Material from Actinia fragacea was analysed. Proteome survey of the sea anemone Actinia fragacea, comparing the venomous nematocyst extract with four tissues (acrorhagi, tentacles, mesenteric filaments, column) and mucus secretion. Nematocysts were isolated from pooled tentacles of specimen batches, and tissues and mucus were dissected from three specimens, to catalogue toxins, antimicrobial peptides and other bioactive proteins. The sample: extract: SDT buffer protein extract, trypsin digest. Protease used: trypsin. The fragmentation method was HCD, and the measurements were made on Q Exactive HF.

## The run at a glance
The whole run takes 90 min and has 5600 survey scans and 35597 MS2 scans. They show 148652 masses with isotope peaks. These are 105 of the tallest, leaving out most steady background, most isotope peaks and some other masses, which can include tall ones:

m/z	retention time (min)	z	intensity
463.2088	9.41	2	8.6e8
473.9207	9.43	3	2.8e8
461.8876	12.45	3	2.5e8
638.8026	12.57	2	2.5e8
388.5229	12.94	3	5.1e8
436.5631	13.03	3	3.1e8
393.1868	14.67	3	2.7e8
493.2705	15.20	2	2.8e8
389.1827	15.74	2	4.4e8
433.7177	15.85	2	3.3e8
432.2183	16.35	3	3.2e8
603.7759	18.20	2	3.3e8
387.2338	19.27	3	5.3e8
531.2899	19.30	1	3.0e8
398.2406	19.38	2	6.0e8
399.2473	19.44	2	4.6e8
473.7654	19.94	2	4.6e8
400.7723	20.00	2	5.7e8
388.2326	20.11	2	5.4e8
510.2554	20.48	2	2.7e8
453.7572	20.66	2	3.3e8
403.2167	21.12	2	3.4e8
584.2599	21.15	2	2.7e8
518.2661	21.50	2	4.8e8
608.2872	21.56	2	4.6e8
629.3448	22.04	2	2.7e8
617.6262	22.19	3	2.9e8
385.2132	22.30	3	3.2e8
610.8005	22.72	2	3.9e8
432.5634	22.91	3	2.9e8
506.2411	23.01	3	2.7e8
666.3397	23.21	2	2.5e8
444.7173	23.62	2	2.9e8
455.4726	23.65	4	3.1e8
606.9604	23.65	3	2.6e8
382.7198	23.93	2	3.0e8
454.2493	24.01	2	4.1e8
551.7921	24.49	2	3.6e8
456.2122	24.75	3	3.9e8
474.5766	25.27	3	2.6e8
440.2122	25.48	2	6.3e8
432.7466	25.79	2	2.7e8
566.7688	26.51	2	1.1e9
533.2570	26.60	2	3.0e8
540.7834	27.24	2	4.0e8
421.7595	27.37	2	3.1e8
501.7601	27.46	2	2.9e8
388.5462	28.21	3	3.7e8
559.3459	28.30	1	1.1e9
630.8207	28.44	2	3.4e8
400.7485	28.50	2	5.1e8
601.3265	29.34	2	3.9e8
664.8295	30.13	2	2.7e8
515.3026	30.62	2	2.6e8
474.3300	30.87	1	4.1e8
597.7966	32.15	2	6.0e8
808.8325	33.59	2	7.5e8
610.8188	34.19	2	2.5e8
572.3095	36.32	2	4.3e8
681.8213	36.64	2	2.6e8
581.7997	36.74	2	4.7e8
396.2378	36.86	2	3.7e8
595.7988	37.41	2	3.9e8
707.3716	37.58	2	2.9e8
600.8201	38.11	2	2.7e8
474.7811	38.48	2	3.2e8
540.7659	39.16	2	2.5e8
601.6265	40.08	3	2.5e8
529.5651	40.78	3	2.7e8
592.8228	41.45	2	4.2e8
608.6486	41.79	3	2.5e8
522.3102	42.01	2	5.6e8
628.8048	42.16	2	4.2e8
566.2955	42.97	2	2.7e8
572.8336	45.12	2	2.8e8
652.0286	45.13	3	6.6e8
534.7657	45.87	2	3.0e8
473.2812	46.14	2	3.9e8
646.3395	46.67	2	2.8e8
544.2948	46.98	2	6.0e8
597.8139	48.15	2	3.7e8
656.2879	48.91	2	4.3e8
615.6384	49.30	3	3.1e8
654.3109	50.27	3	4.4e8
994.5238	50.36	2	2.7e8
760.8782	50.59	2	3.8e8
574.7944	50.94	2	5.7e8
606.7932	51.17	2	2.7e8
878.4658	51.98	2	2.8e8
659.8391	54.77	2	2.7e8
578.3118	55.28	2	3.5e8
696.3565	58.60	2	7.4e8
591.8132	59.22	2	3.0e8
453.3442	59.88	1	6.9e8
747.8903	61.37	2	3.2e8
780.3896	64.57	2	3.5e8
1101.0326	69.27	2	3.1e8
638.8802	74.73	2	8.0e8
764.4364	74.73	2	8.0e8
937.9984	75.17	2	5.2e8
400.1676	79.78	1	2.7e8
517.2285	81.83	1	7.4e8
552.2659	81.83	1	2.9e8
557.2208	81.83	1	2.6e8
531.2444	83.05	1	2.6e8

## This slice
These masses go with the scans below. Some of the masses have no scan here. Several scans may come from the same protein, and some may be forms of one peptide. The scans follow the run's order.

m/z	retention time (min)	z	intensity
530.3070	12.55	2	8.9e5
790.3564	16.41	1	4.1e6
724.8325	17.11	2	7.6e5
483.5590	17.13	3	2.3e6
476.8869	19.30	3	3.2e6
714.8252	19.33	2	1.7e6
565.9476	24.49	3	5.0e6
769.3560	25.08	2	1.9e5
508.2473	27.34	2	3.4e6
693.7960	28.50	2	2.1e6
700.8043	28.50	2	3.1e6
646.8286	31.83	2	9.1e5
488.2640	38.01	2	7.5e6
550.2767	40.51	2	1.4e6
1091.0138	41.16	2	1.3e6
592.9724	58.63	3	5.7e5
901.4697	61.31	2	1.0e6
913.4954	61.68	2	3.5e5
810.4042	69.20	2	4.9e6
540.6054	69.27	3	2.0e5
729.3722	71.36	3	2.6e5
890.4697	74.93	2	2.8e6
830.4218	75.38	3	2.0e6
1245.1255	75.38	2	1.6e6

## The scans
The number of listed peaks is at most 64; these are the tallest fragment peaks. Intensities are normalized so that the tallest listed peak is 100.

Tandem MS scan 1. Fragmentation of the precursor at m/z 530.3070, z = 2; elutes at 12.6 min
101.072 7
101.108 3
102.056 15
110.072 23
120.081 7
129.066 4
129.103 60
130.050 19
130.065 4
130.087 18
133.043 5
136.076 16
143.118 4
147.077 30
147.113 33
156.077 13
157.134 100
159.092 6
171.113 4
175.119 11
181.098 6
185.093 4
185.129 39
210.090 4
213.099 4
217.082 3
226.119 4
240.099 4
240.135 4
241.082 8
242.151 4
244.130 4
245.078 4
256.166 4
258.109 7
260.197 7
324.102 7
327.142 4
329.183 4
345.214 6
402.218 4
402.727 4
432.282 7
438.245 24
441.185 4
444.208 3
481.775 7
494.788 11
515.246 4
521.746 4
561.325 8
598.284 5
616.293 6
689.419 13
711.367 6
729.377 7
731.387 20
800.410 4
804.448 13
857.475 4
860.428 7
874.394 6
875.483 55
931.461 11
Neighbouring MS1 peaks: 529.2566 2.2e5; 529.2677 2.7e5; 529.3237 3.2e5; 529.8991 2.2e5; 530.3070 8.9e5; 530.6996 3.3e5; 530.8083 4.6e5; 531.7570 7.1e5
Candidate peptides:
1) EKADIAALTK [0.45]
Source protein: Uncharacterized protein LOC116297189 (LOC116297189, A0A1D8RAC5, Actinia tenebrosa), if the peptide is right
Ion assignments:
- 147.113: y_1
- 432.282: y_4
- 329.183: b_3
- 444.208: b_4
- 129.103: y_1-H2O
- 130.087: y_1-NH3
- 240.135: b_2-H2O
- 102.056: a_1
- 101.108: K immonium

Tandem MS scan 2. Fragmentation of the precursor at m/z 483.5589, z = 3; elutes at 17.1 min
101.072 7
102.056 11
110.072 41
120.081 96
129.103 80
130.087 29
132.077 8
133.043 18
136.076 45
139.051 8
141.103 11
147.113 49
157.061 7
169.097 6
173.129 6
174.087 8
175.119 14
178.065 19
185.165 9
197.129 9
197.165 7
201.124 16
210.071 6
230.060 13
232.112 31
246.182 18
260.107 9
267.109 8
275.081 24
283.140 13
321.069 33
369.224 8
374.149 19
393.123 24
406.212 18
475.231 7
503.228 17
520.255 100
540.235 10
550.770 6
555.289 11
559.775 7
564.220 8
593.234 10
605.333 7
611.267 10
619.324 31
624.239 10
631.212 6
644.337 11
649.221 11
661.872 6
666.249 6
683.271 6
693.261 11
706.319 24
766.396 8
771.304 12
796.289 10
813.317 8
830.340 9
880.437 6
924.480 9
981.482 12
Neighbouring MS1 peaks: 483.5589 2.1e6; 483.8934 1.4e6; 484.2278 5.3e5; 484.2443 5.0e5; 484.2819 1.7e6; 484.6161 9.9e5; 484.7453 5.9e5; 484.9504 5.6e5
Candidate peptides:
1) NSEHTNFVNC(cam)VK [0.99]
Source protein: Actin-interacting protein 1 (LOC116298675, A0A6P8ICY5, Actinia tenebrosa)
Ion assignments:
- 147.113: y_1
- 246.182: y_2
- 406.212: y_3
- 520.255: y_4
- 619.324: y_5
- 766.396: y_6
- 880.437: y_7
- 981.482: y_8
- 559.775: y_9++
- 683.271: b_6
- 830.340: b_7
- 129.103: y_1-H2O
- 130.087: y_1-NH3
- 503.228: y_4-NH3
- 550.770: y_9-H2O++
- 666.249: b_6-NH3
- 813.317: b_7-NH3
- 174.087: a_2
- 232.112: int. C(cam)V-CO
- 260.107: int. C(cam)V
- 267.109: int. EH
- 275.081: int. NC(cam)
- 374.149: int. VNC(cam)
- 475.231: int. NFVN
- 102.056: E immonium
- 110.072: H immonium
- 120.081: F immonium
- 133.043: C(cam) immonium

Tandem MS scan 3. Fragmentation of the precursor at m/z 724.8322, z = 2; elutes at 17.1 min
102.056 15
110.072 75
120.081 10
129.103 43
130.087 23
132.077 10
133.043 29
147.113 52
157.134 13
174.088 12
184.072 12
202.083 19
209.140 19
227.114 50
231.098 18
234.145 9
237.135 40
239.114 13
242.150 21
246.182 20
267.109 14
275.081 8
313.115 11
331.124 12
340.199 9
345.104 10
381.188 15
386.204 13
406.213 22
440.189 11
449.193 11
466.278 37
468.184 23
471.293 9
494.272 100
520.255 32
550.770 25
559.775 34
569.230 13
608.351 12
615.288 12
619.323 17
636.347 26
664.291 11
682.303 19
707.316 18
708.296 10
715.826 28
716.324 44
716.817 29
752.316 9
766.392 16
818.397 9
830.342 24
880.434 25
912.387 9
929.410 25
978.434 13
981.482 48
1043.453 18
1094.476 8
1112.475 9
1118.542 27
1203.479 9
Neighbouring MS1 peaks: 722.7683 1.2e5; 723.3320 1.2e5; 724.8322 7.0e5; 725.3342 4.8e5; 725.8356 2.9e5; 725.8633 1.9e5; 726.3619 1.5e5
The same neutral mass as scan 2, at another charge and at about the same time. Recurring here: scan 2's y_2, y_3, y_4, y_5, y_6, y_7, y_8 and y_9++.
Candidate peptides:
1) NSEHTNFVNC(cam)VK [0.99]
Source protein: Actin-interacting protein 1 (LOC116298675, A0A6P8ICY5, Actinia tenebrosa)
Ion assignments:
- 147.113: y_1
- 246.182: y_2
- 406.213: y_3
- 520.255: y_4
- 619.323: y_5
- 766.392: y_6
- 880.434: y_7
- 981.482: y_8
- 1118.542: y_9
- 559.775: y_9++
- 202.083: b_2
- 331.124: b_3
- 468.184: b_4
- 569.230: b_5
- 830.342: b_7
- 929.410: b_8
- 1043.453: b_9
- 1203.479: b_10
- 129.103: y_1-H2O
- 130.087: y_1-NH3
- 550.770: y_9-H2O++
- 615.288: y_10-H2O++
- 184.072: b_2-H2O
- 313.115: b_3-H2O
- 912.387: b_8-NH3
- 174.088: a_2
- 440.189: a_4
- 715.826: parent-H2O++
- 716.324: parent-NH3++
- 239.114: int. HT
- 267.109: int. EH
- 275.081: int. NC(cam)
- 102.056: E immonium
- 110.072: H immonium
- 120.081: F immonium
- 133.043: C(cam) immonium

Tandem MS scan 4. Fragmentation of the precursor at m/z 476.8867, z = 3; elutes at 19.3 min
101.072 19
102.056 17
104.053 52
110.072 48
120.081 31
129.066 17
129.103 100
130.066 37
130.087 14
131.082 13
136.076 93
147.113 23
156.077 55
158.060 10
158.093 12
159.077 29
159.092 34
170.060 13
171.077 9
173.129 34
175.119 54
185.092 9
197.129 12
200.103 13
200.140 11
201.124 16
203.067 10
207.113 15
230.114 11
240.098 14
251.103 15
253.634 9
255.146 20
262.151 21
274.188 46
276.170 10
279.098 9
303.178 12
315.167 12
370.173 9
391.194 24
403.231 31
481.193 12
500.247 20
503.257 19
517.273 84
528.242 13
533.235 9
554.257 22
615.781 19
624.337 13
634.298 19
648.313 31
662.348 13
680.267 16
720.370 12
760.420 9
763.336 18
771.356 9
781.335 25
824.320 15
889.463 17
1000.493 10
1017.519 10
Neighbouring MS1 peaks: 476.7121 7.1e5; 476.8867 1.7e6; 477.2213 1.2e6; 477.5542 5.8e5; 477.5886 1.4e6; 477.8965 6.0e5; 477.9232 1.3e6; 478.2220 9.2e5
Candidate peptides:
1) AKDYTSDMNEVR [0.99]
Source protein: Hemicentin-2-like (LOC116292694, A0A6P8HTE5, Actinia tenebrosa)
Ion assignments:
- 175.119: y_1
- 274.188: y_2
- 403.231: y_3
- 517.273: y_4
- 648.313: y_5
- 763.336: y_6
- 200.140: b_2
- 315.167: b_3
- 781.335: b_7
- 158.093: y_1-NH3
- 500.247: y_4-NH3
- 102.056: E immonium
- 104.053: M immonium
- 136.076: Y immonium

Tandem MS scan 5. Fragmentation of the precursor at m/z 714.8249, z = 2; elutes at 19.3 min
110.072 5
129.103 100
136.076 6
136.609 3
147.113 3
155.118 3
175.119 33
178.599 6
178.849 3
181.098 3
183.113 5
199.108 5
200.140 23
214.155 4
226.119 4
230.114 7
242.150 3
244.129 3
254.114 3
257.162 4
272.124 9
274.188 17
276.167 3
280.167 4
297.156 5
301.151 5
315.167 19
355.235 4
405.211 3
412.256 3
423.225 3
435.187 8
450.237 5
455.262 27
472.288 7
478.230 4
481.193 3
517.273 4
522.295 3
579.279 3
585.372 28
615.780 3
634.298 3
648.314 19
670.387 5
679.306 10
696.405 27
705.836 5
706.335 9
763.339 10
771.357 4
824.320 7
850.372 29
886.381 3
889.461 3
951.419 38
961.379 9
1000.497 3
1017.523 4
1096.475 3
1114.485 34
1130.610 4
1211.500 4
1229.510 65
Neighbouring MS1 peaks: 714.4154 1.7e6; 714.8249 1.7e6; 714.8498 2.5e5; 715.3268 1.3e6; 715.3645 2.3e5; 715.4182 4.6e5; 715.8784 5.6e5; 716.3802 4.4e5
The same neutral mass as scan 4, at another charge and at about the same time. Shared peaks include that scan's b_2, b_3, y_1, y_2, y_4, y_5 and y_6.
Candidate peptides:
1) AKDYTSDMNEVR [0.99]
Source protein: Hemicentin-2-like (LOC116292694, A0A6P8HTE5, Actinia tenebrosa)
Ion assignments:
- 175.119: y_1
- 274.188: y_2
- 517.273: y_4
- 648.314: y_5
- 763.339: y_6
- 850.372: y_7
- 951.419: y_8
- 1114.485: y_9
- 1229.510: y_10
- 679.306: y_11++
- 200.140: b_2
- 315.167: b_3
- 478.230: b_4
- 579.279: b_5
- 257.162: y_2-NH3
- 1096.475: y_9-H2O
- 1211.500: y_10-H2O
- 183.113: b_2-NH3
- 297.156: b_3-H2O
- 450.237: a_4
- 244.129: int. KD
- 136.076: Y immonium

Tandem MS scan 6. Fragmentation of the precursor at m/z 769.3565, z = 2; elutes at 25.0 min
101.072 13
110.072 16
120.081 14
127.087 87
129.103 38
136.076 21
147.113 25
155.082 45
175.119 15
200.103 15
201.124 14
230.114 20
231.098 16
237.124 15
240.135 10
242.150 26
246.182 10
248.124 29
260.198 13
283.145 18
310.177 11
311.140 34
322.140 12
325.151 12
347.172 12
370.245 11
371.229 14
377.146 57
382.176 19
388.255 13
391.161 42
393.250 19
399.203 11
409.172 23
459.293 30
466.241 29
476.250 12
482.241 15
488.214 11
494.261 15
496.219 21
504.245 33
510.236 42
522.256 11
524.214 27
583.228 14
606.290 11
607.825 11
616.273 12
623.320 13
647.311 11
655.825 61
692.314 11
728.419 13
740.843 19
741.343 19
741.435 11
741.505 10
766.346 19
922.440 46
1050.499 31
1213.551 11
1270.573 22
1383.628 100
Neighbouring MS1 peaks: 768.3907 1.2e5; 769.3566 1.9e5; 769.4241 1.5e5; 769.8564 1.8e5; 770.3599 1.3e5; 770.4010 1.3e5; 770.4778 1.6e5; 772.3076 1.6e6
Candidate peptides:
1) GPP(ox)GYQGVQGDAGYR [0.90]
Source protein: Uncharacterized protein LOC116300057 (LOC116300057, A0A6P8IBJ3, Actinia tenebrosa)
Ion assignments:
- 175.119: y_1
- 466.241: y_4
- 766.346: y_7
- 922.440: y_9
- 1050.499: y_10
- 1213.551: y_11
- 1270.573: y_12
- 1383.628: y_13
- 692.314: y_13++
- 740.843: y_14++
- 155.082: b_2
- 325.151: b_4
- 488.214: b_5
- 616.273: b_6
- 127.087: a_2
- 240.135: a_3
- 101.072: Q immonium
- 136.076: Y immonium
- 741.343: y_14++ isotope

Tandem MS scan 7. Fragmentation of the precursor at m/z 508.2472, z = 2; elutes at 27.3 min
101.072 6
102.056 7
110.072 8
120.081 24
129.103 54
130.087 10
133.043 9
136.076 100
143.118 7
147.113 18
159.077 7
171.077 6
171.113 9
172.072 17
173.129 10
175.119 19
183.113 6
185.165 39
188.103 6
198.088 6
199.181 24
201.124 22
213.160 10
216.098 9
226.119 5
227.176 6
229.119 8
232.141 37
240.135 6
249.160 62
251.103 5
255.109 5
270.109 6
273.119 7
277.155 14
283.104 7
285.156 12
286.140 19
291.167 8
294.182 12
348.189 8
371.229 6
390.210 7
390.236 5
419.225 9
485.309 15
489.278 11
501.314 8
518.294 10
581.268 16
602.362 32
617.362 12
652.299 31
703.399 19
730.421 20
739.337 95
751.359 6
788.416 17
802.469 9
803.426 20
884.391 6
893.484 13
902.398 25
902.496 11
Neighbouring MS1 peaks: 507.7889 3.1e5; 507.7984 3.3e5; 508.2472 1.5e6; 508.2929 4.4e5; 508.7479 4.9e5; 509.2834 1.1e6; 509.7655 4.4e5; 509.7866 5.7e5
Candidate peptides:
1) IYSASFDGR [0.99]
Source protein: Actin-interacting protein 1 (LOC116298675, A0A6P8ICY5, Actinia tenebrosa)
Ion assignments:
- 175.119: y_1
- 232.141: y_2
- 581.268: y_5
- 652.299: y_6
- 739.337: y_7
- 902.398: y_8
- 277.155: b_2
- 884.391: y_8-H2O
- 249.160: a_2
- 159.077: int. SA
- 251.103: int. YS
- 120.081: F immonium
- 136.076: Y immonium

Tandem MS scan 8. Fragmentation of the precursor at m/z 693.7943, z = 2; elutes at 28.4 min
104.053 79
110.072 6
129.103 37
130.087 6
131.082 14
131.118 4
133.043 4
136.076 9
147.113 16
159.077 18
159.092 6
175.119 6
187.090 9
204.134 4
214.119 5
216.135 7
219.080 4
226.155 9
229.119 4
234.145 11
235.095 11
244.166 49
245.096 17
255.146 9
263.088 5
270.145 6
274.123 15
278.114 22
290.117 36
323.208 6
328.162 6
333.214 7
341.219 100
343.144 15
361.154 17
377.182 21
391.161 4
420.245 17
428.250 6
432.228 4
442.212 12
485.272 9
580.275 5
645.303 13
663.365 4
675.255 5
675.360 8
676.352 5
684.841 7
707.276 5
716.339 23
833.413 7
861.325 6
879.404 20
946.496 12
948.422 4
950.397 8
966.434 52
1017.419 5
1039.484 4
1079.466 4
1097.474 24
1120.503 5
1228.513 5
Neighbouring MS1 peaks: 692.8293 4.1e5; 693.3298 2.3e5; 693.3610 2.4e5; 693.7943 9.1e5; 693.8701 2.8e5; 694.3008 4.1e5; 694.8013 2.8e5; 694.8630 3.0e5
Candidate peptides:
1) SAMMSYAC(cam)GSPPK [0.90]
Source protein: Hemicentin-2-like (LOC116292694, A0A6P8HTE5, Actinia tenebrosa)
Ion assignments:
- 147.113: y_1
- 244.166: y_2
- 341.219: y_3
- 428.250: y_4
- 485.272: y_5
- 645.303: y_6
- 716.339: y_7
- 879.404: y_8
- 966.434: y_9
- 1097.474: y_10
- 1228.513: y_11
- 159.077: b_2
- 290.117: b_3
- 129.103: y_1-H2O
- 130.087: y_1-NH3
- 226.155: y_2-H2O
- 323.208: y_3-H2O
- 948.422: y_9-H2O
- 1079.466: y_10-H2O
- 131.082: a_2
- 219.080: int. MS
- 235.095: int. MM-CO
- 263.088: int. MM
- 104.053: M immonium
- 133.043: C(cam) immonium
- 136.076: Y immonium

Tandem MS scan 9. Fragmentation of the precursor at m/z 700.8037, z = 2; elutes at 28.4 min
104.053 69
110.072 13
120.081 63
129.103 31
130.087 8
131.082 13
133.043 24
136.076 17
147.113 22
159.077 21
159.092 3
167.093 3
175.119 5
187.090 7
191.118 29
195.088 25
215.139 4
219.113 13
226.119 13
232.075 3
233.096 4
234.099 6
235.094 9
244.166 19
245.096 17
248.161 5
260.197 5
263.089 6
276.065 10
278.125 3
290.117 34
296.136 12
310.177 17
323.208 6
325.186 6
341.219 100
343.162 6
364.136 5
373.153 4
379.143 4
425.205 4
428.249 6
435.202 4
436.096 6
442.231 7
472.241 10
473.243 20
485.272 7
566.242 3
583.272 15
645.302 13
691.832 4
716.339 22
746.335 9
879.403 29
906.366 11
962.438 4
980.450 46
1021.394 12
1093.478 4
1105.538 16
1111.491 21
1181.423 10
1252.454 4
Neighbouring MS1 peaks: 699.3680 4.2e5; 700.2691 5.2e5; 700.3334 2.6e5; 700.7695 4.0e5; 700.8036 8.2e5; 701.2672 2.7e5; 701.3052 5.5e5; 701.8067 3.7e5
Relative to scan 8, the neutral mass is about 14.02 Da heavier. Shared peaks include scan 8's b_2, b_3, y_1, y_2, y_3, y_4 and y_5. Moved by the same mass: scan 8's y_9 to 980.450, y_10 to 1111.491.
Candidate peptides:
1) SAMMSYAC(pam)GSPPK [0.70]
Source protein: Hemicentin-2-like (LOC116292694, A0A6P8HTE5, Actinia tenebrosa), if the peptide is right
Ion assignments:
- 147.113: y_1
- 244.166: y_2
- 341.219: y_3
- 428.249: y_4
- 485.272: y_5
- 980.450: y_9
- 1111.491: y_10
- 159.077: b_2
- 290.117: b_3
- 129.103: y_1-H2O
- 130.087: y_1-NH3
- 323.208: y_3-H2O
- 962.438: y_9-H2O
- 1093.478: y_10-H2O
- 131.082: a_2
- 232.075: int. C(pam)G
- 235.094: int. MM-CO
- 263.089: int. MM
- 104.053: M immonium
- 136.076: Y immonium

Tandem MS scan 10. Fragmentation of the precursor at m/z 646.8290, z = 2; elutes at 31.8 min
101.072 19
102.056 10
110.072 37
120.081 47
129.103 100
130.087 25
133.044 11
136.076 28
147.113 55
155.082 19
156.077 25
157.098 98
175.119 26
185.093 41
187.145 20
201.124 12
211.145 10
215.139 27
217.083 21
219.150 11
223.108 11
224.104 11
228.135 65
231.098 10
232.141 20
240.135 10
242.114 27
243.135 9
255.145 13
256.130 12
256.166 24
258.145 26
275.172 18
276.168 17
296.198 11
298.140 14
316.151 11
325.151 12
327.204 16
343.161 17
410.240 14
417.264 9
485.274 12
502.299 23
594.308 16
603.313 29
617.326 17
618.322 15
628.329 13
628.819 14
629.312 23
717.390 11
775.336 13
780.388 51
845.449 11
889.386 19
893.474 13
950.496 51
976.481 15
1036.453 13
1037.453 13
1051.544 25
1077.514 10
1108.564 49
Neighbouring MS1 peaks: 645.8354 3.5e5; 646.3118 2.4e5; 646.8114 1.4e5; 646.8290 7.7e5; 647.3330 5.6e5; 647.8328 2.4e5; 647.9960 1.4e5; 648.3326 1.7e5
Candidate peptides:
1) SPGTGLYDNLQK [0.99]
Source protein: NAD-dependent protein deacetylase sirtuin-2-like (LOC116305658, A0A6P8J0R2, Actinia tenebrosa)
Ion assignments:
- 147.113: y_1
- 275.172: y_2
- 502.299: y_4
- 617.326: y_5
- 780.388: y_6
- 893.474: y_7
- 950.496: y_8
- 1051.544: y_9
- 1108.564: y_10
- 603.313: y_11++
- 185.093: b_2
- 242.114: b_3
- 343.161: b_4
- 129.103: y_1-H2O
- 130.087: y_1-NH3
- 258.145: y_2-NH3
- 485.274: y_4-NH3
- 594.308: y_11-H2O++
- 224.104: b_3-H2O
- 325.151: b_4-H2O
- 157.098: a_2
- 155.082: int. PG
- 228.135: int. NL
- 256.130: int. PGT
- 101.072: Q immonium
- 136.076: Y immonium

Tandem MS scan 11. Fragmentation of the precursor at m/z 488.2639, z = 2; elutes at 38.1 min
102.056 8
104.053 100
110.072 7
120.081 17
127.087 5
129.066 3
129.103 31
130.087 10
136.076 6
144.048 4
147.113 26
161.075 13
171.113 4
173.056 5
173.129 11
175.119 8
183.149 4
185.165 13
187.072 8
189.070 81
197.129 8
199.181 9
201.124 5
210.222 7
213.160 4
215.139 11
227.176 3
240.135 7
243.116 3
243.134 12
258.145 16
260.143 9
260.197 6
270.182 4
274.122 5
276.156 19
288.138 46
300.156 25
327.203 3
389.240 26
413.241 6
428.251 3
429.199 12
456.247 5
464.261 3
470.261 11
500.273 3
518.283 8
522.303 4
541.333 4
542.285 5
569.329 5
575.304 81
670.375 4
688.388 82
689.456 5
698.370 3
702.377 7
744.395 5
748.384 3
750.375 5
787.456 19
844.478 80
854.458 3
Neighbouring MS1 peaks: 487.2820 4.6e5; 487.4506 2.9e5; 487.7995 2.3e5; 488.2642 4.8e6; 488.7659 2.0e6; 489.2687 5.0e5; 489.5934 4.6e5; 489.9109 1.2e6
Candidate peptides:
1) MGVIGELEK [0.99]
Source protein: Hemicentin-2-like (LOC116292694, A0A6P8HTE5, Actinia tenebrosa)
Ion assignments:
- 147.113: y_1
- 276.156: y_2
- 389.240: y_3
- 518.283: y_4
- 575.304: y_5
- 688.388: y_6
- 787.456: y_7
- 844.478: y_8
- 189.070: b_2
- 288.138: b_3
- 129.103: y_1-H2O
- 130.087: y_1-NH3
- 258.145: y_2-H2O
- 500.273: y_4-H2O
- 670.375: y_6-H2O
- 161.075: a_2
- 260.143: a_3
- 171.113: int. IG
- 185.165: int. VI-CO
- 187.072: int. GE
- 213.160: int. VI
- 215.139: int. EL-CO
- 243.134: int. EL
- 270.182: int. GVI
- 300.156: int. IGE
- 327.203: int. GVIG
- 413.241: int. IGEL
- 429.199: int. GELE
- 102.056: E immonium
- 104.053: M immonium

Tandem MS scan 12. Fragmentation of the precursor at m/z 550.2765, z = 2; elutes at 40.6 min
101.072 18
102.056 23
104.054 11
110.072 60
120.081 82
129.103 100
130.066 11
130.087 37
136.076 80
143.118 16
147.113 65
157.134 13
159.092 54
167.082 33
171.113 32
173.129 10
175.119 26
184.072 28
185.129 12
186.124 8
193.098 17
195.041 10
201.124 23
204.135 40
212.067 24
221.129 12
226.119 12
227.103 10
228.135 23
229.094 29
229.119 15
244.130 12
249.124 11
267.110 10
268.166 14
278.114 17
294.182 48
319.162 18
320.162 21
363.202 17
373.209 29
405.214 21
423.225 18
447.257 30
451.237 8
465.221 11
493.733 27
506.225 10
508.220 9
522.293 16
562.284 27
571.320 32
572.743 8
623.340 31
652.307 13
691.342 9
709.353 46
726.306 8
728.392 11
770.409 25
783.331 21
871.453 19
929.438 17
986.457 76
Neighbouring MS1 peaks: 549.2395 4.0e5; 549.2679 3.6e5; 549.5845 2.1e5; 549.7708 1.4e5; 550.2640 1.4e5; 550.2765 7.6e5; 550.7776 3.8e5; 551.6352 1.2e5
Candidate peptides:
1) NNTFTVEFK [0.99]
Source protein: Signal transducer and activator of transcription (LOC116286281, A0A6P8H7A5, Actinia tenebrosa)
Ion assignments:
- 147.113: y_1
- 294.182: y_2
- 423.225: y_3
- 522.293: y_4
- 623.340: y_5
- 770.409: y_6
- 871.453: y_7
- 229.094: b_2
- 129.103: y_1-H2O
- 130.087: y_1-NH3
- 405.214: y_3-H2O
- 212.067: b_2-NH3
- 102.056: E immonium
- 120.081: F immonium

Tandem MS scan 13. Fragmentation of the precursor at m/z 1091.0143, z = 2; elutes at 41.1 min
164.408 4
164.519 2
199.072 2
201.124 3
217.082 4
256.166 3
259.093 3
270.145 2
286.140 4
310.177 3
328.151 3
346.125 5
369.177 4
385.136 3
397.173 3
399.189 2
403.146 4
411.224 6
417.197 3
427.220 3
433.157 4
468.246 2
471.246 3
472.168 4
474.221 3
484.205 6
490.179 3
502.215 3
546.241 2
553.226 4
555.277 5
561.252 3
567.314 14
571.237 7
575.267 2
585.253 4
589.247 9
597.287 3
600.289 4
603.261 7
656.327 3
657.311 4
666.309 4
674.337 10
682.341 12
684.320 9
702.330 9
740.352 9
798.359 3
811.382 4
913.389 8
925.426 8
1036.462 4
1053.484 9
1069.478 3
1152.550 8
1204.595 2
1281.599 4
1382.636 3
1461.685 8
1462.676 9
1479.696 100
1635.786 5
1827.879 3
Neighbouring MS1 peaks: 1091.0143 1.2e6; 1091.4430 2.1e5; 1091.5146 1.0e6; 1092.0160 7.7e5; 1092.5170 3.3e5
Candidate peptides: no reliable match

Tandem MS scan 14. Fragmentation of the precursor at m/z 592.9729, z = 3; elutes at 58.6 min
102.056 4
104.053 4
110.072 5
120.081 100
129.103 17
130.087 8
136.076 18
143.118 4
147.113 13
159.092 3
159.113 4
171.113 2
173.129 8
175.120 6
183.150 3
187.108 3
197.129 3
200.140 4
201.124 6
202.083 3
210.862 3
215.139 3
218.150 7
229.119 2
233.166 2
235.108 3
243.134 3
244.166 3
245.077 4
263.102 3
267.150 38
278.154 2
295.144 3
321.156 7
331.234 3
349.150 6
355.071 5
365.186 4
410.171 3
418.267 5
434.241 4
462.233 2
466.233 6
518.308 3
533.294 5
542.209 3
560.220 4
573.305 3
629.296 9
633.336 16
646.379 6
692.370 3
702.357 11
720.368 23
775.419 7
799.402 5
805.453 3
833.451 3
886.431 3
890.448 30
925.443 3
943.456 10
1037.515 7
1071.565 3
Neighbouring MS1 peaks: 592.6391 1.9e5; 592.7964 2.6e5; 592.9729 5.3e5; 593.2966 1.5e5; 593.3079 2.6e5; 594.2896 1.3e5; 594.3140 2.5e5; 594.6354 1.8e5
Candidate peptides:
1) RFTLDSLGSGLYTSMK selected as M+1 [0.99]
Source protein: Hemicentin-2-like (LOC116292694, A0A6P8HTE5, Actinia tenebrosa)
Ion assignments:
- 147.113: y_1
- 278.154: y_2
- 365.186: y_3
- 466.233: y_4
- 629.296: y_5
- 799.402: y_7
- 886.431: y_8
- 943.456: y_9
- 518.308: b_4
- 633.336: b_5
- 720.368: b_6
- 833.451: b_7
- 129.103: y_1-H2O
- 130.087: y_1-NH3
- 925.443: y_9-H2O
- 702.357: b_6-H2O
- 692.370: a_6
- 805.453: a_7
- 143.118: int. LG-CO
- 171.113: int. LG
- 173.129: int. SL-CO
- 197.129: int. TL-H2O
- 201.124: int. SL
- 202.083: int. GSG
- 215.139: int. TL
- 229.119: int. LD
- 104.053: M immonium
- 120.081: F immonium
- 136.076: Y immonium

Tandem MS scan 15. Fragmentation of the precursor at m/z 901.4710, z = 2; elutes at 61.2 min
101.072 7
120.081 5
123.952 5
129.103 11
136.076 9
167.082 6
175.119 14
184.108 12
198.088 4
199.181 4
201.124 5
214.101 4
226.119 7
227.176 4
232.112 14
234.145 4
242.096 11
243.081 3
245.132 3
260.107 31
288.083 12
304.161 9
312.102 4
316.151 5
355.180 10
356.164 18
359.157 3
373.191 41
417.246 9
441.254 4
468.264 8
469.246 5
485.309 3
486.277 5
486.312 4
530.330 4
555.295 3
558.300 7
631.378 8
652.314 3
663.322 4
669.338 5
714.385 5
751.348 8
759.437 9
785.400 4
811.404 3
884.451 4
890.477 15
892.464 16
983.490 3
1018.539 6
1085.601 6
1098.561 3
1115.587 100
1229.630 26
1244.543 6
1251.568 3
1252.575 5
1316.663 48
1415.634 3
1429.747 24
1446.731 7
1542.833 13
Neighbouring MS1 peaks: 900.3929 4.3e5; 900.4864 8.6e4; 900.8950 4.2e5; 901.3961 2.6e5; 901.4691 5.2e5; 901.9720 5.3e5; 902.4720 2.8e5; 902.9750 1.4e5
Candidate peptides:
1) QMLLSNPQMQTLVE(me)R [0.55]
Source protein: Ubiquilin (LOC116300096, A0A6P8IDY6, Actinia tenebrosa), if the peptide is right
Ion assignments:
- 175.119: y_1
- 417.246: y_3
- 530.330: y_4
- 631.378: y_5
- 759.437: y_6
- 890.477: y_7
- 1018.539: y_8
- 1115.587: y_9
- 558.300: y_9++
- 1229.630: y_10
- 1316.663: y_11
- 1429.747: y_12
- 1542.833: y_13
- 260.107: b_2
- 373.191: b_3
- 486.277: b_4
- 1098.561: y_9-NH3
- 242.096: b_2-H2O
- 243.081: b_2-NH3
- 355.180: b_3-H2O
- 356.164: b_3-NH3
- 468.264: b_4-H2O
- 469.246: b_4-NH3
- 555.295: b_5-H2O
- 669.338: b_6-H2O
- 101.072: a_1
- 232.112: a_2
- 892.464: parent-H2O++
- 199.181: int. LL-CO
- 201.124: int. LS
- 226.119: int. PQ
- 227.176: int. LL
- 245.132: int. ML

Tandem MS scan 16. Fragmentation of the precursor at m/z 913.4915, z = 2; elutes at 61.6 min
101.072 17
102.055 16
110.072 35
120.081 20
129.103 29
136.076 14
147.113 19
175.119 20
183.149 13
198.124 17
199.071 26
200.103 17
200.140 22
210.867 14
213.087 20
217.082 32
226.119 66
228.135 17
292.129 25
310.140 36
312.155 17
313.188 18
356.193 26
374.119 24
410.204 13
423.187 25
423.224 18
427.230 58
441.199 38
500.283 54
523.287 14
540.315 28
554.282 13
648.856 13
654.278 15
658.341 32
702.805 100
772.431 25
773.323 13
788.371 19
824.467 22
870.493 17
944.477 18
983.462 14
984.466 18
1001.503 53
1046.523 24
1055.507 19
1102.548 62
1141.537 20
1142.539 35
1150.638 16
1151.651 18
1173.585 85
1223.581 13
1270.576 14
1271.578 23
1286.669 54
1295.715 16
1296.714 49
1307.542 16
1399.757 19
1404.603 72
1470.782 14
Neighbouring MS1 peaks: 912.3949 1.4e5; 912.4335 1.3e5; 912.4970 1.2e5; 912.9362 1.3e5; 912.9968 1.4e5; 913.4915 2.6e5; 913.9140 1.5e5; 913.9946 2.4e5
Candidate peptides:
1) NIQALIATGGDVNAAIER [0.99]
Source protein: Ubiquilin (LOC116300096, A0A6P8IDY6, Actinia tenebrosa)
Ion assignments:
- 175.119: y_1
- 772.431: y_7
- 944.477: y_9
- 1001.503: y_10
- 1102.548: y_11
- 1173.585: y_12
- 1286.669: y_13
- 1399.757: y_14
- 1470.782: y_15
- 228.135: b_2
- 356.193: b_3
- 427.230: b_4
- 540.315: b_5
- 984.466: y_10-NH3
- 410.204: b_4-NH3
- 523.287: b_5-NH3
- 200.140: a_2
- 313.188: int. IQA
- 101.072: Q immonium
- 102.055: E immonium

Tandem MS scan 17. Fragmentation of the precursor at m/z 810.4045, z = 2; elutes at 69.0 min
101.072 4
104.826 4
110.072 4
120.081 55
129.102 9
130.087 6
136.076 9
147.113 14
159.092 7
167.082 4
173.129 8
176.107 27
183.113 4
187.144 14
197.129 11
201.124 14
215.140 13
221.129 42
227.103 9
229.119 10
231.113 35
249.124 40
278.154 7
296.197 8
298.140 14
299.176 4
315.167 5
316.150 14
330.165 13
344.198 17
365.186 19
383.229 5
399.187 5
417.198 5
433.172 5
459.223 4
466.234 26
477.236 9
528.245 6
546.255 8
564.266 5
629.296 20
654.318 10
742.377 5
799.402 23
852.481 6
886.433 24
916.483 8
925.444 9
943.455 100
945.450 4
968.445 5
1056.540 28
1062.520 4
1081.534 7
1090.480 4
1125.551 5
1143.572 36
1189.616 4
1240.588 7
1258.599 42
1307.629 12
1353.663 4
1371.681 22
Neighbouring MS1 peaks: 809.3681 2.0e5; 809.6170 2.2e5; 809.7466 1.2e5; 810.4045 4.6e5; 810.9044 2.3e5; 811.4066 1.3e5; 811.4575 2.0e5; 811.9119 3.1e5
Candidate peptides:
1) FTLDSLGSGLYTSMK [0.99]
Source protein: Hemicentin-2-like (LOC116292694, A0A6P8HTE5, Actinia tenebrosa)
Ion assignments:
- 147.113: y_1
- 278.154: y_2
- 365.186: y_3
- 466.234: y_4
- 629.296: y_5
- 742.377: y_6
- 799.402: y_7
- 886.433: y_8
- 943.455: y_9
- 1056.540: y_10
- 1143.572: y_11
- 1258.599: y_12
- 1371.681: y_13
- 249.124: b_2
- 477.236: b_4
- 564.266: b_5
- 129.102: y_1-H2O
- 130.087: y_1-NH3
- 925.444: y_9-H2O
- 1240.588: y_12-H2O
- 1353.663: y_13-H2O
- 231.113: b_2-H2O
- 344.198: b_3-H2O
- 459.223: b_4-H2O
- 546.255: b_5-H2O
- 221.129: a_2
- 173.129: int. SL-CO
- 183.113: int. SL-H2O
- 187.144: int. TL-CO
- 197.129: int. TL-H2O
- 201.124: int. SL
- 215.140: int. TL
- 229.119: int. LD
- 298.140: int. LDS-H2O
- 315.167: int. LGSG
- 316.150: int. LDS
- 330.165: int. TLD
- 417.198: int. TLDS
- 120.081: F immonium
- 136.076: Y immonium

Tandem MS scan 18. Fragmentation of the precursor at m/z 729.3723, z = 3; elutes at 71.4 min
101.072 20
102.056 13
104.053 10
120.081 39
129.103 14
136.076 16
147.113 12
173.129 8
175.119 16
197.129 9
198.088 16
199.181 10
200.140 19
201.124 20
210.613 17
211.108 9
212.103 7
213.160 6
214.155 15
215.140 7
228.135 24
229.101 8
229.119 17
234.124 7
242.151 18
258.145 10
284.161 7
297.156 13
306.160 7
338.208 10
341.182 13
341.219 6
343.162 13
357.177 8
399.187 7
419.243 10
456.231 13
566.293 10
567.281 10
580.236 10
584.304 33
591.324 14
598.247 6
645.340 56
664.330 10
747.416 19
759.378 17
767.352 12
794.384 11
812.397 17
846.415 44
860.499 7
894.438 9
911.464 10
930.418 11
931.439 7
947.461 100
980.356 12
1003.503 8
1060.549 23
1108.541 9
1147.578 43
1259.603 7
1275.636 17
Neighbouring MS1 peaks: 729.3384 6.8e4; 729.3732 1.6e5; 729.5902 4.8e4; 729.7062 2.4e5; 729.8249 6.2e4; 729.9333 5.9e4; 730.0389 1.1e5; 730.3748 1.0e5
Candidate peptides:
1) QILDNPMVQSITSNPELMR [0.99]
Source protein: Ubiquilin (LOC116300096, A0A6P8IDY6, Actinia tenebrosa)
Ion assignments:
- 175.119: y_1
- 306.160: y_2
- 419.243: y_3
- 645.340: y_5
- 759.378: y_6
- 846.415: y_7
- 947.461: y_8
- 1060.549: y_9
- 1147.578: y_10
- 1275.636: y_11
- 242.151: b_2
- 584.304: b_5
- 812.397: b_7
- 911.464: b_8
- 338.208: b_3-NH3
- 566.293: b_5-H2O
- 567.281: b_5-NH3
- 664.330: b_6-NH3
- 794.384: b_7-H2O
- 894.438: b_8-NH3
- 1108.541: b_10-H2O
- 101.072: a_1
- 214.155: a_2
- 173.129: int. SI-CO
- 197.129: int. IT-H2O
- 200.140: int. VQ-CO
- 201.124: int. SI
- 212.103: int. NP
- 215.140: int. IT
- 228.135: int. VQ
- 229.101: int. PM
- 229.119: int. LD
- 343.162: int. LDN
- 456.231: int. PMVQ
- 102.056: E immonium
- 104.053: M immonium

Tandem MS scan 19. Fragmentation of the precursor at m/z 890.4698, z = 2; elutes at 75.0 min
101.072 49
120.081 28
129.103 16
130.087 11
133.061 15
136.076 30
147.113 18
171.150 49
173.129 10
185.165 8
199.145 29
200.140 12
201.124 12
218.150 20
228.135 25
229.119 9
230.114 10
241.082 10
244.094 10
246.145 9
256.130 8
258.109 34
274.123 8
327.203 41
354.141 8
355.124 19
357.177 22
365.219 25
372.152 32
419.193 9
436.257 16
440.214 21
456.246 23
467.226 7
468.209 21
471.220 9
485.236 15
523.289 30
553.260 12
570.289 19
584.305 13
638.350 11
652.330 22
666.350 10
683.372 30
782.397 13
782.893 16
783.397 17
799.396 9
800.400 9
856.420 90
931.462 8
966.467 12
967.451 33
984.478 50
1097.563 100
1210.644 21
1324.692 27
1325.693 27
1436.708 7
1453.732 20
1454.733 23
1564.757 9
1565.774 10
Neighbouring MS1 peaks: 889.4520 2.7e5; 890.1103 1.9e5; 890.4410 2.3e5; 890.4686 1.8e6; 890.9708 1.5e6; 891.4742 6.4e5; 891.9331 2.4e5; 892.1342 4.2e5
Candidate peptides:
1) VVQENILQGFESAFAK [0.99]
Source protein: Uncharacterized protein LOC116303921 isoform X1 (LOC116303921, A0A6P8IT48, Actinia tenebrosa)
Ion assignments:
- 147.113: y_1
- 218.150: y_2
- 365.219: y_3
- 436.257: y_4
- 523.289: y_5
- 652.330: y_6
- 799.396: y_7
- 856.420: y_8
- 984.478: y_9
- 1097.563: y_10
- 1210.644: y_11
- 1324.692: y_12
- 1453.732: y_13
- 199.145: b_2
- 327.203: b_3
- 456.246: b_4
- 570.289: b_5
- 683.372: b_6
- 129.103: y_1-H2O
- 130.087: y_1-NH3
- 200.140: y_2-H2O
- 201.124: y_2-NH3
- 966.467: y_9-H2O
- 967.451: y_9-NH3
- 1436.708: y_13-NH3
- 1564.757: y_14-NH3
- 782.397: y_14-H2O++
- 782.893: y_14-NH3++
- 553.260: b_5-NH3
- 666.350: b_6-NH3
- 171.150: a_2
- 228.135: int. VQ
- 230.114: int. QE-CO
- 244.094: int. EN
- 258.109: int. QE
- 354.141: int. QEN-H2O
- 357.177: int. VQE
- 372.152: int. QEN
- 471.220: int. VQEN
- 485.236: int. QENI
- 101.072: Q immonium
- 120.081: F immonium
- 783.397: y_14-NH3++ isotope
- 800.400: y_7 isotope
- 1325.693: y_12 isotope
- 1454.733: y_13 isotope
- 1565.774: y_14-NH3 isotope

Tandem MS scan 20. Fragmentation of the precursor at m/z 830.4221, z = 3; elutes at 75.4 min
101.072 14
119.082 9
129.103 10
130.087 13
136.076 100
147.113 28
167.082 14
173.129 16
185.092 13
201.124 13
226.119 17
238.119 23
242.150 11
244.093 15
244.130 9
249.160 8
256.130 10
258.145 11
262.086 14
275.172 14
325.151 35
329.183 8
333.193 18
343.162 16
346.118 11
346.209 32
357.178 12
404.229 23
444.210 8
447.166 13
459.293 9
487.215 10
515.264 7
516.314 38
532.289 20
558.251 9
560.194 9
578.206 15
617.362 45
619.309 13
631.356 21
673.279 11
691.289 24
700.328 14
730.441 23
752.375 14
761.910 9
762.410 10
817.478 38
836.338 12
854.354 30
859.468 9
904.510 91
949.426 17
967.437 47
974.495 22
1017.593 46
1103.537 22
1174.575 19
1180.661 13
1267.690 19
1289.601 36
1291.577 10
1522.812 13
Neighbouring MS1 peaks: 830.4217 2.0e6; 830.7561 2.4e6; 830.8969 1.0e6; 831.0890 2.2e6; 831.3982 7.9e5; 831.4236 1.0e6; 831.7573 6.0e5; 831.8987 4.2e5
Candidate peptides:
1) TC(cam)GQMIYLPSASYLSSLTGLAQK [0.99]
Source protein: Hemicentin-2-like (LOC116292694, A0A6P8HTE5, Actinia tenebrosa)
Ion assignments:
- 147.113: y_1
- 275.172: y_2
- 346.209: y_3
- 459.293: y_4
- 516.314: y_5
- 617.362: y_6
- 730.441: y_7
- 817.478: y_8
- 904.510: y_9
- 1017.593: y_10
- 1180.661: y_11
- 1267.690: y_12
- 1522.812: y_15
- 761.910: y_15++
- 262.086: b_2
- 447.166: b_4
- 578.206: b_5
- 691.289: b_6
- 854.354: b_7
- 967.437: b_8
- 129.103: y_1-H2O
- 130.087: y_1-NH3
- 258.145: y_2-NH3
- 329.183: y_3-NH3
- 560.194: b_5-H2O
- 673.279: b_6-H2O
- 836.338: b_7-H2O
- 949.426: b_8-H2O
- 1291.577: b_12-H2O
- 167.082: int. PS-H2O
- 173.129: int. LS-CO
- 185.092: int. PS
- 201.124: int. LS
- 238.119: int. PSA-H2O
- 242.150: int. GLA
- 256.130: int. PSA
- 343.162: int. PSAS
- 346.118: int. C(cam)GQ
- 619.309: int. PSASYL
- 101.072: Q immonium
- 136.076: Y immonium
- 762.410: y_15++ isotope

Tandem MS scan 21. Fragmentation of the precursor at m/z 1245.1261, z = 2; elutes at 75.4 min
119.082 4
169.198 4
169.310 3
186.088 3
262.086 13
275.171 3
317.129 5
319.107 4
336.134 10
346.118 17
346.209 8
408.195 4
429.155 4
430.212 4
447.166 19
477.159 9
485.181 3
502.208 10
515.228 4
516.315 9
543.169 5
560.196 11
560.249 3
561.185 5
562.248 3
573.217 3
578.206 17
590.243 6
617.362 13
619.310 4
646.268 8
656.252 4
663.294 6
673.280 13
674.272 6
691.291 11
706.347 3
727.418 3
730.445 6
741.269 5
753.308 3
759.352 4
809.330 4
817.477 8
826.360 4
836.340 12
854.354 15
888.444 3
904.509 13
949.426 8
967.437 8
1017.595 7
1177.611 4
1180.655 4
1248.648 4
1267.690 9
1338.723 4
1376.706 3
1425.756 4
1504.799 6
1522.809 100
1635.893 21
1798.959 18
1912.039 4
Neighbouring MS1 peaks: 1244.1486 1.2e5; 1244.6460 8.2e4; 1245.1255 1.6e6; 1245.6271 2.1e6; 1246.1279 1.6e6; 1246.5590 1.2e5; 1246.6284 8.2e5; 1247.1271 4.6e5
Same neutral mass as scan 20, at another charge and at about the same time. The peaks in common include that scan's y_6, y_7, y_8, y_9, y_10, y_11, y_12 and y_15.
Candidate peptides:
1) TC(cam)GQMIYLPSASYLSSLTGLAQK [0.99]
Source protein: Hemicentin-2-like (LOC116292694, A0A6P8HTE5, Actinia tenebrosa)
Ion assignments:
- 275.171: y_2
- 346.209: y_3
- 516.315: y_5
- 617.362: y_6
- 730.445: y_7
- 817.477: y_8
- 904.509: y_9
- 1017.595: y_10
- 1180.655: y_11
- 1267.690: y_12
- 1338.723: y_13
- 1425.756: y_14
- 1522.809: y_15
- 1635.893: y_16
- 1798.959: y_17
- 1912.039: y_18
- 262.086: b_2
- 319.107: b_3
- 447.166: b_4
- 578.206: b_5
- 691.291: b_6
- 854.354: b_7
- 967.437: b_8
- 1504.799: y_15-H2O
- 429.155: b_4-H2O
- 560.196: b_5-H2O
- 561.185: b_5-NH3
- 673.280: b_6-H2O
- 836.340: b_7-H2O
- 949.426: b_8-H2O
- 663.294: a_6
- 826.360: a_7
- 186.088: int. GQ
- 317.129: int. GQM
- 346.118: int. C(cam)GQ
- 408.195: int. MIY
- 430.212: int. GQMI
- 477.159: int. C(cam)GQM
- 619.310: int. PSASYL

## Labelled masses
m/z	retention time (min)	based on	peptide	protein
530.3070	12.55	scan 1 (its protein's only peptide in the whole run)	EKADIAALTK (only a guess)	Uncharacterized protein LOC116297189 (A0A1D8RAC5), if the peptide is right (rests on one peptide)
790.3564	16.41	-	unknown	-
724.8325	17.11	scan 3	NSEHTNFVNC(cam)VK	Actin-interacting protein 1 (A0A6P8ICY5)
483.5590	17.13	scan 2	NSEHTNFVNC(cam)VK	Actin-interacting protein 1 (A0A6P8ICY5)
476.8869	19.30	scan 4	AKDYTSDMNEVR	Hemicentin-2-like (A0A6P8HTE5)
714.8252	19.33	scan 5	AKDYTSDMNEVR	Hemicentin-2-like (A0A6P8HTE5)
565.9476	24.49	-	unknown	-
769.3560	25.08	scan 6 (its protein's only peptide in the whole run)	GPP(ox)GYQGVQGDAGYR	Uncharacterized protein LOC116300057 (A0A6P8IBJ3) (rests on one peptide)
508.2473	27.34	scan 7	IYSASFDGR	Actin-interacting protein 1 (A0A6P8ICY5)
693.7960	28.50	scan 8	SAMMSYAC(cam)GSPPK	Hemicentin-2-like (A0A6P8HTE5)
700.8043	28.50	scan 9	SAMMSYAC(pam)GSPPK (uncertain)	Hemicentin-2-like (A0A6P8HTE5), if the peptide is right
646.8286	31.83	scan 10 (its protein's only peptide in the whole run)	SPGTGLYDNLQK	NAD-dependent protein deacetylase sirtuin-2-like (A0A6P8J0R2) (rests on one peptide)
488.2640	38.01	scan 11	MGVIGELEK	Hemicentin-2-like (A0A6P8HTE5)
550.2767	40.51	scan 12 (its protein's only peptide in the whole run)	NNTFTVEFK	Signal transducer and activator of transcription (A0A6P8H7A5) (rests on one peptide)
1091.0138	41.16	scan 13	unknown	-
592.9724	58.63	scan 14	RFTLDSLGSGLYTSMK selected as M+1	Hemicentin-2-like (A0A6P8HTE5)
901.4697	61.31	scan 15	QMLLSNPQMQTLVE(me)R (uncertain)	Ubiquilin (A0A6P8IDY6), if the peptide is right
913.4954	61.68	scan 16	NIQALIATGGDVNAAIER	Ubiquilin (A0A6P8IDY6)
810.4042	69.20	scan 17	FTLDSLGSGLYTSMK	Hemicentin-2-like (A0A6P8HTE5)
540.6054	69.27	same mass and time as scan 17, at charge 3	FTLDSLGSGLYTSMK	Hemicentin-2-like (A0A6P8HTE5)
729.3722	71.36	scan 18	QILDNPMVQSITSNPELMR	Ubiquilin (A0A6P8IDY6)
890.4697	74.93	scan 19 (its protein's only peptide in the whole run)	VVQENILQGFESAFAK	Uncharacterized protein LOC116303921 isoform X1 (A0A6P8IT48) (rests on one peptide)
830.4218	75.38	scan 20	TC(cam)GQMIYLPSASYLSSLTGLAQK	Hemicentin-2-like (A0A6P8HTE5)
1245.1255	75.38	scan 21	TC(cam)GQMIYLPSASYLSSLTGLAQK	Hemicentin-2-like (A0A6P8HTE5)

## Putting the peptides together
- Scans 2, 3 and 7: 2 peptides of Actin-interacting protein 1 (LOC116298675, A0A6P8ICY5, Actinia tenebrosa). These scans cover residues 185-196 and 339-347 of its 607 residues.
- Scans 4, 5, 8, 11, 14, 17, 20 and 21: 6 peptides of Hemicentin-2-like (LOC116292694, A0A6P8HTE5, Actinia tenebrosa). These scans cover residues 24-48, 59-67, 101-116 and 310-332 of its 659 residues. Scan 9 may belong here too.
- Scans 16 and 18: 2 peptides of Ubiquilin (LOC116300096, A0A6P8IDY6, Actinia tenebrosa). These scans cover residues 160-178 and 566-583 of its 586 residues. Scan 15 may belong here too.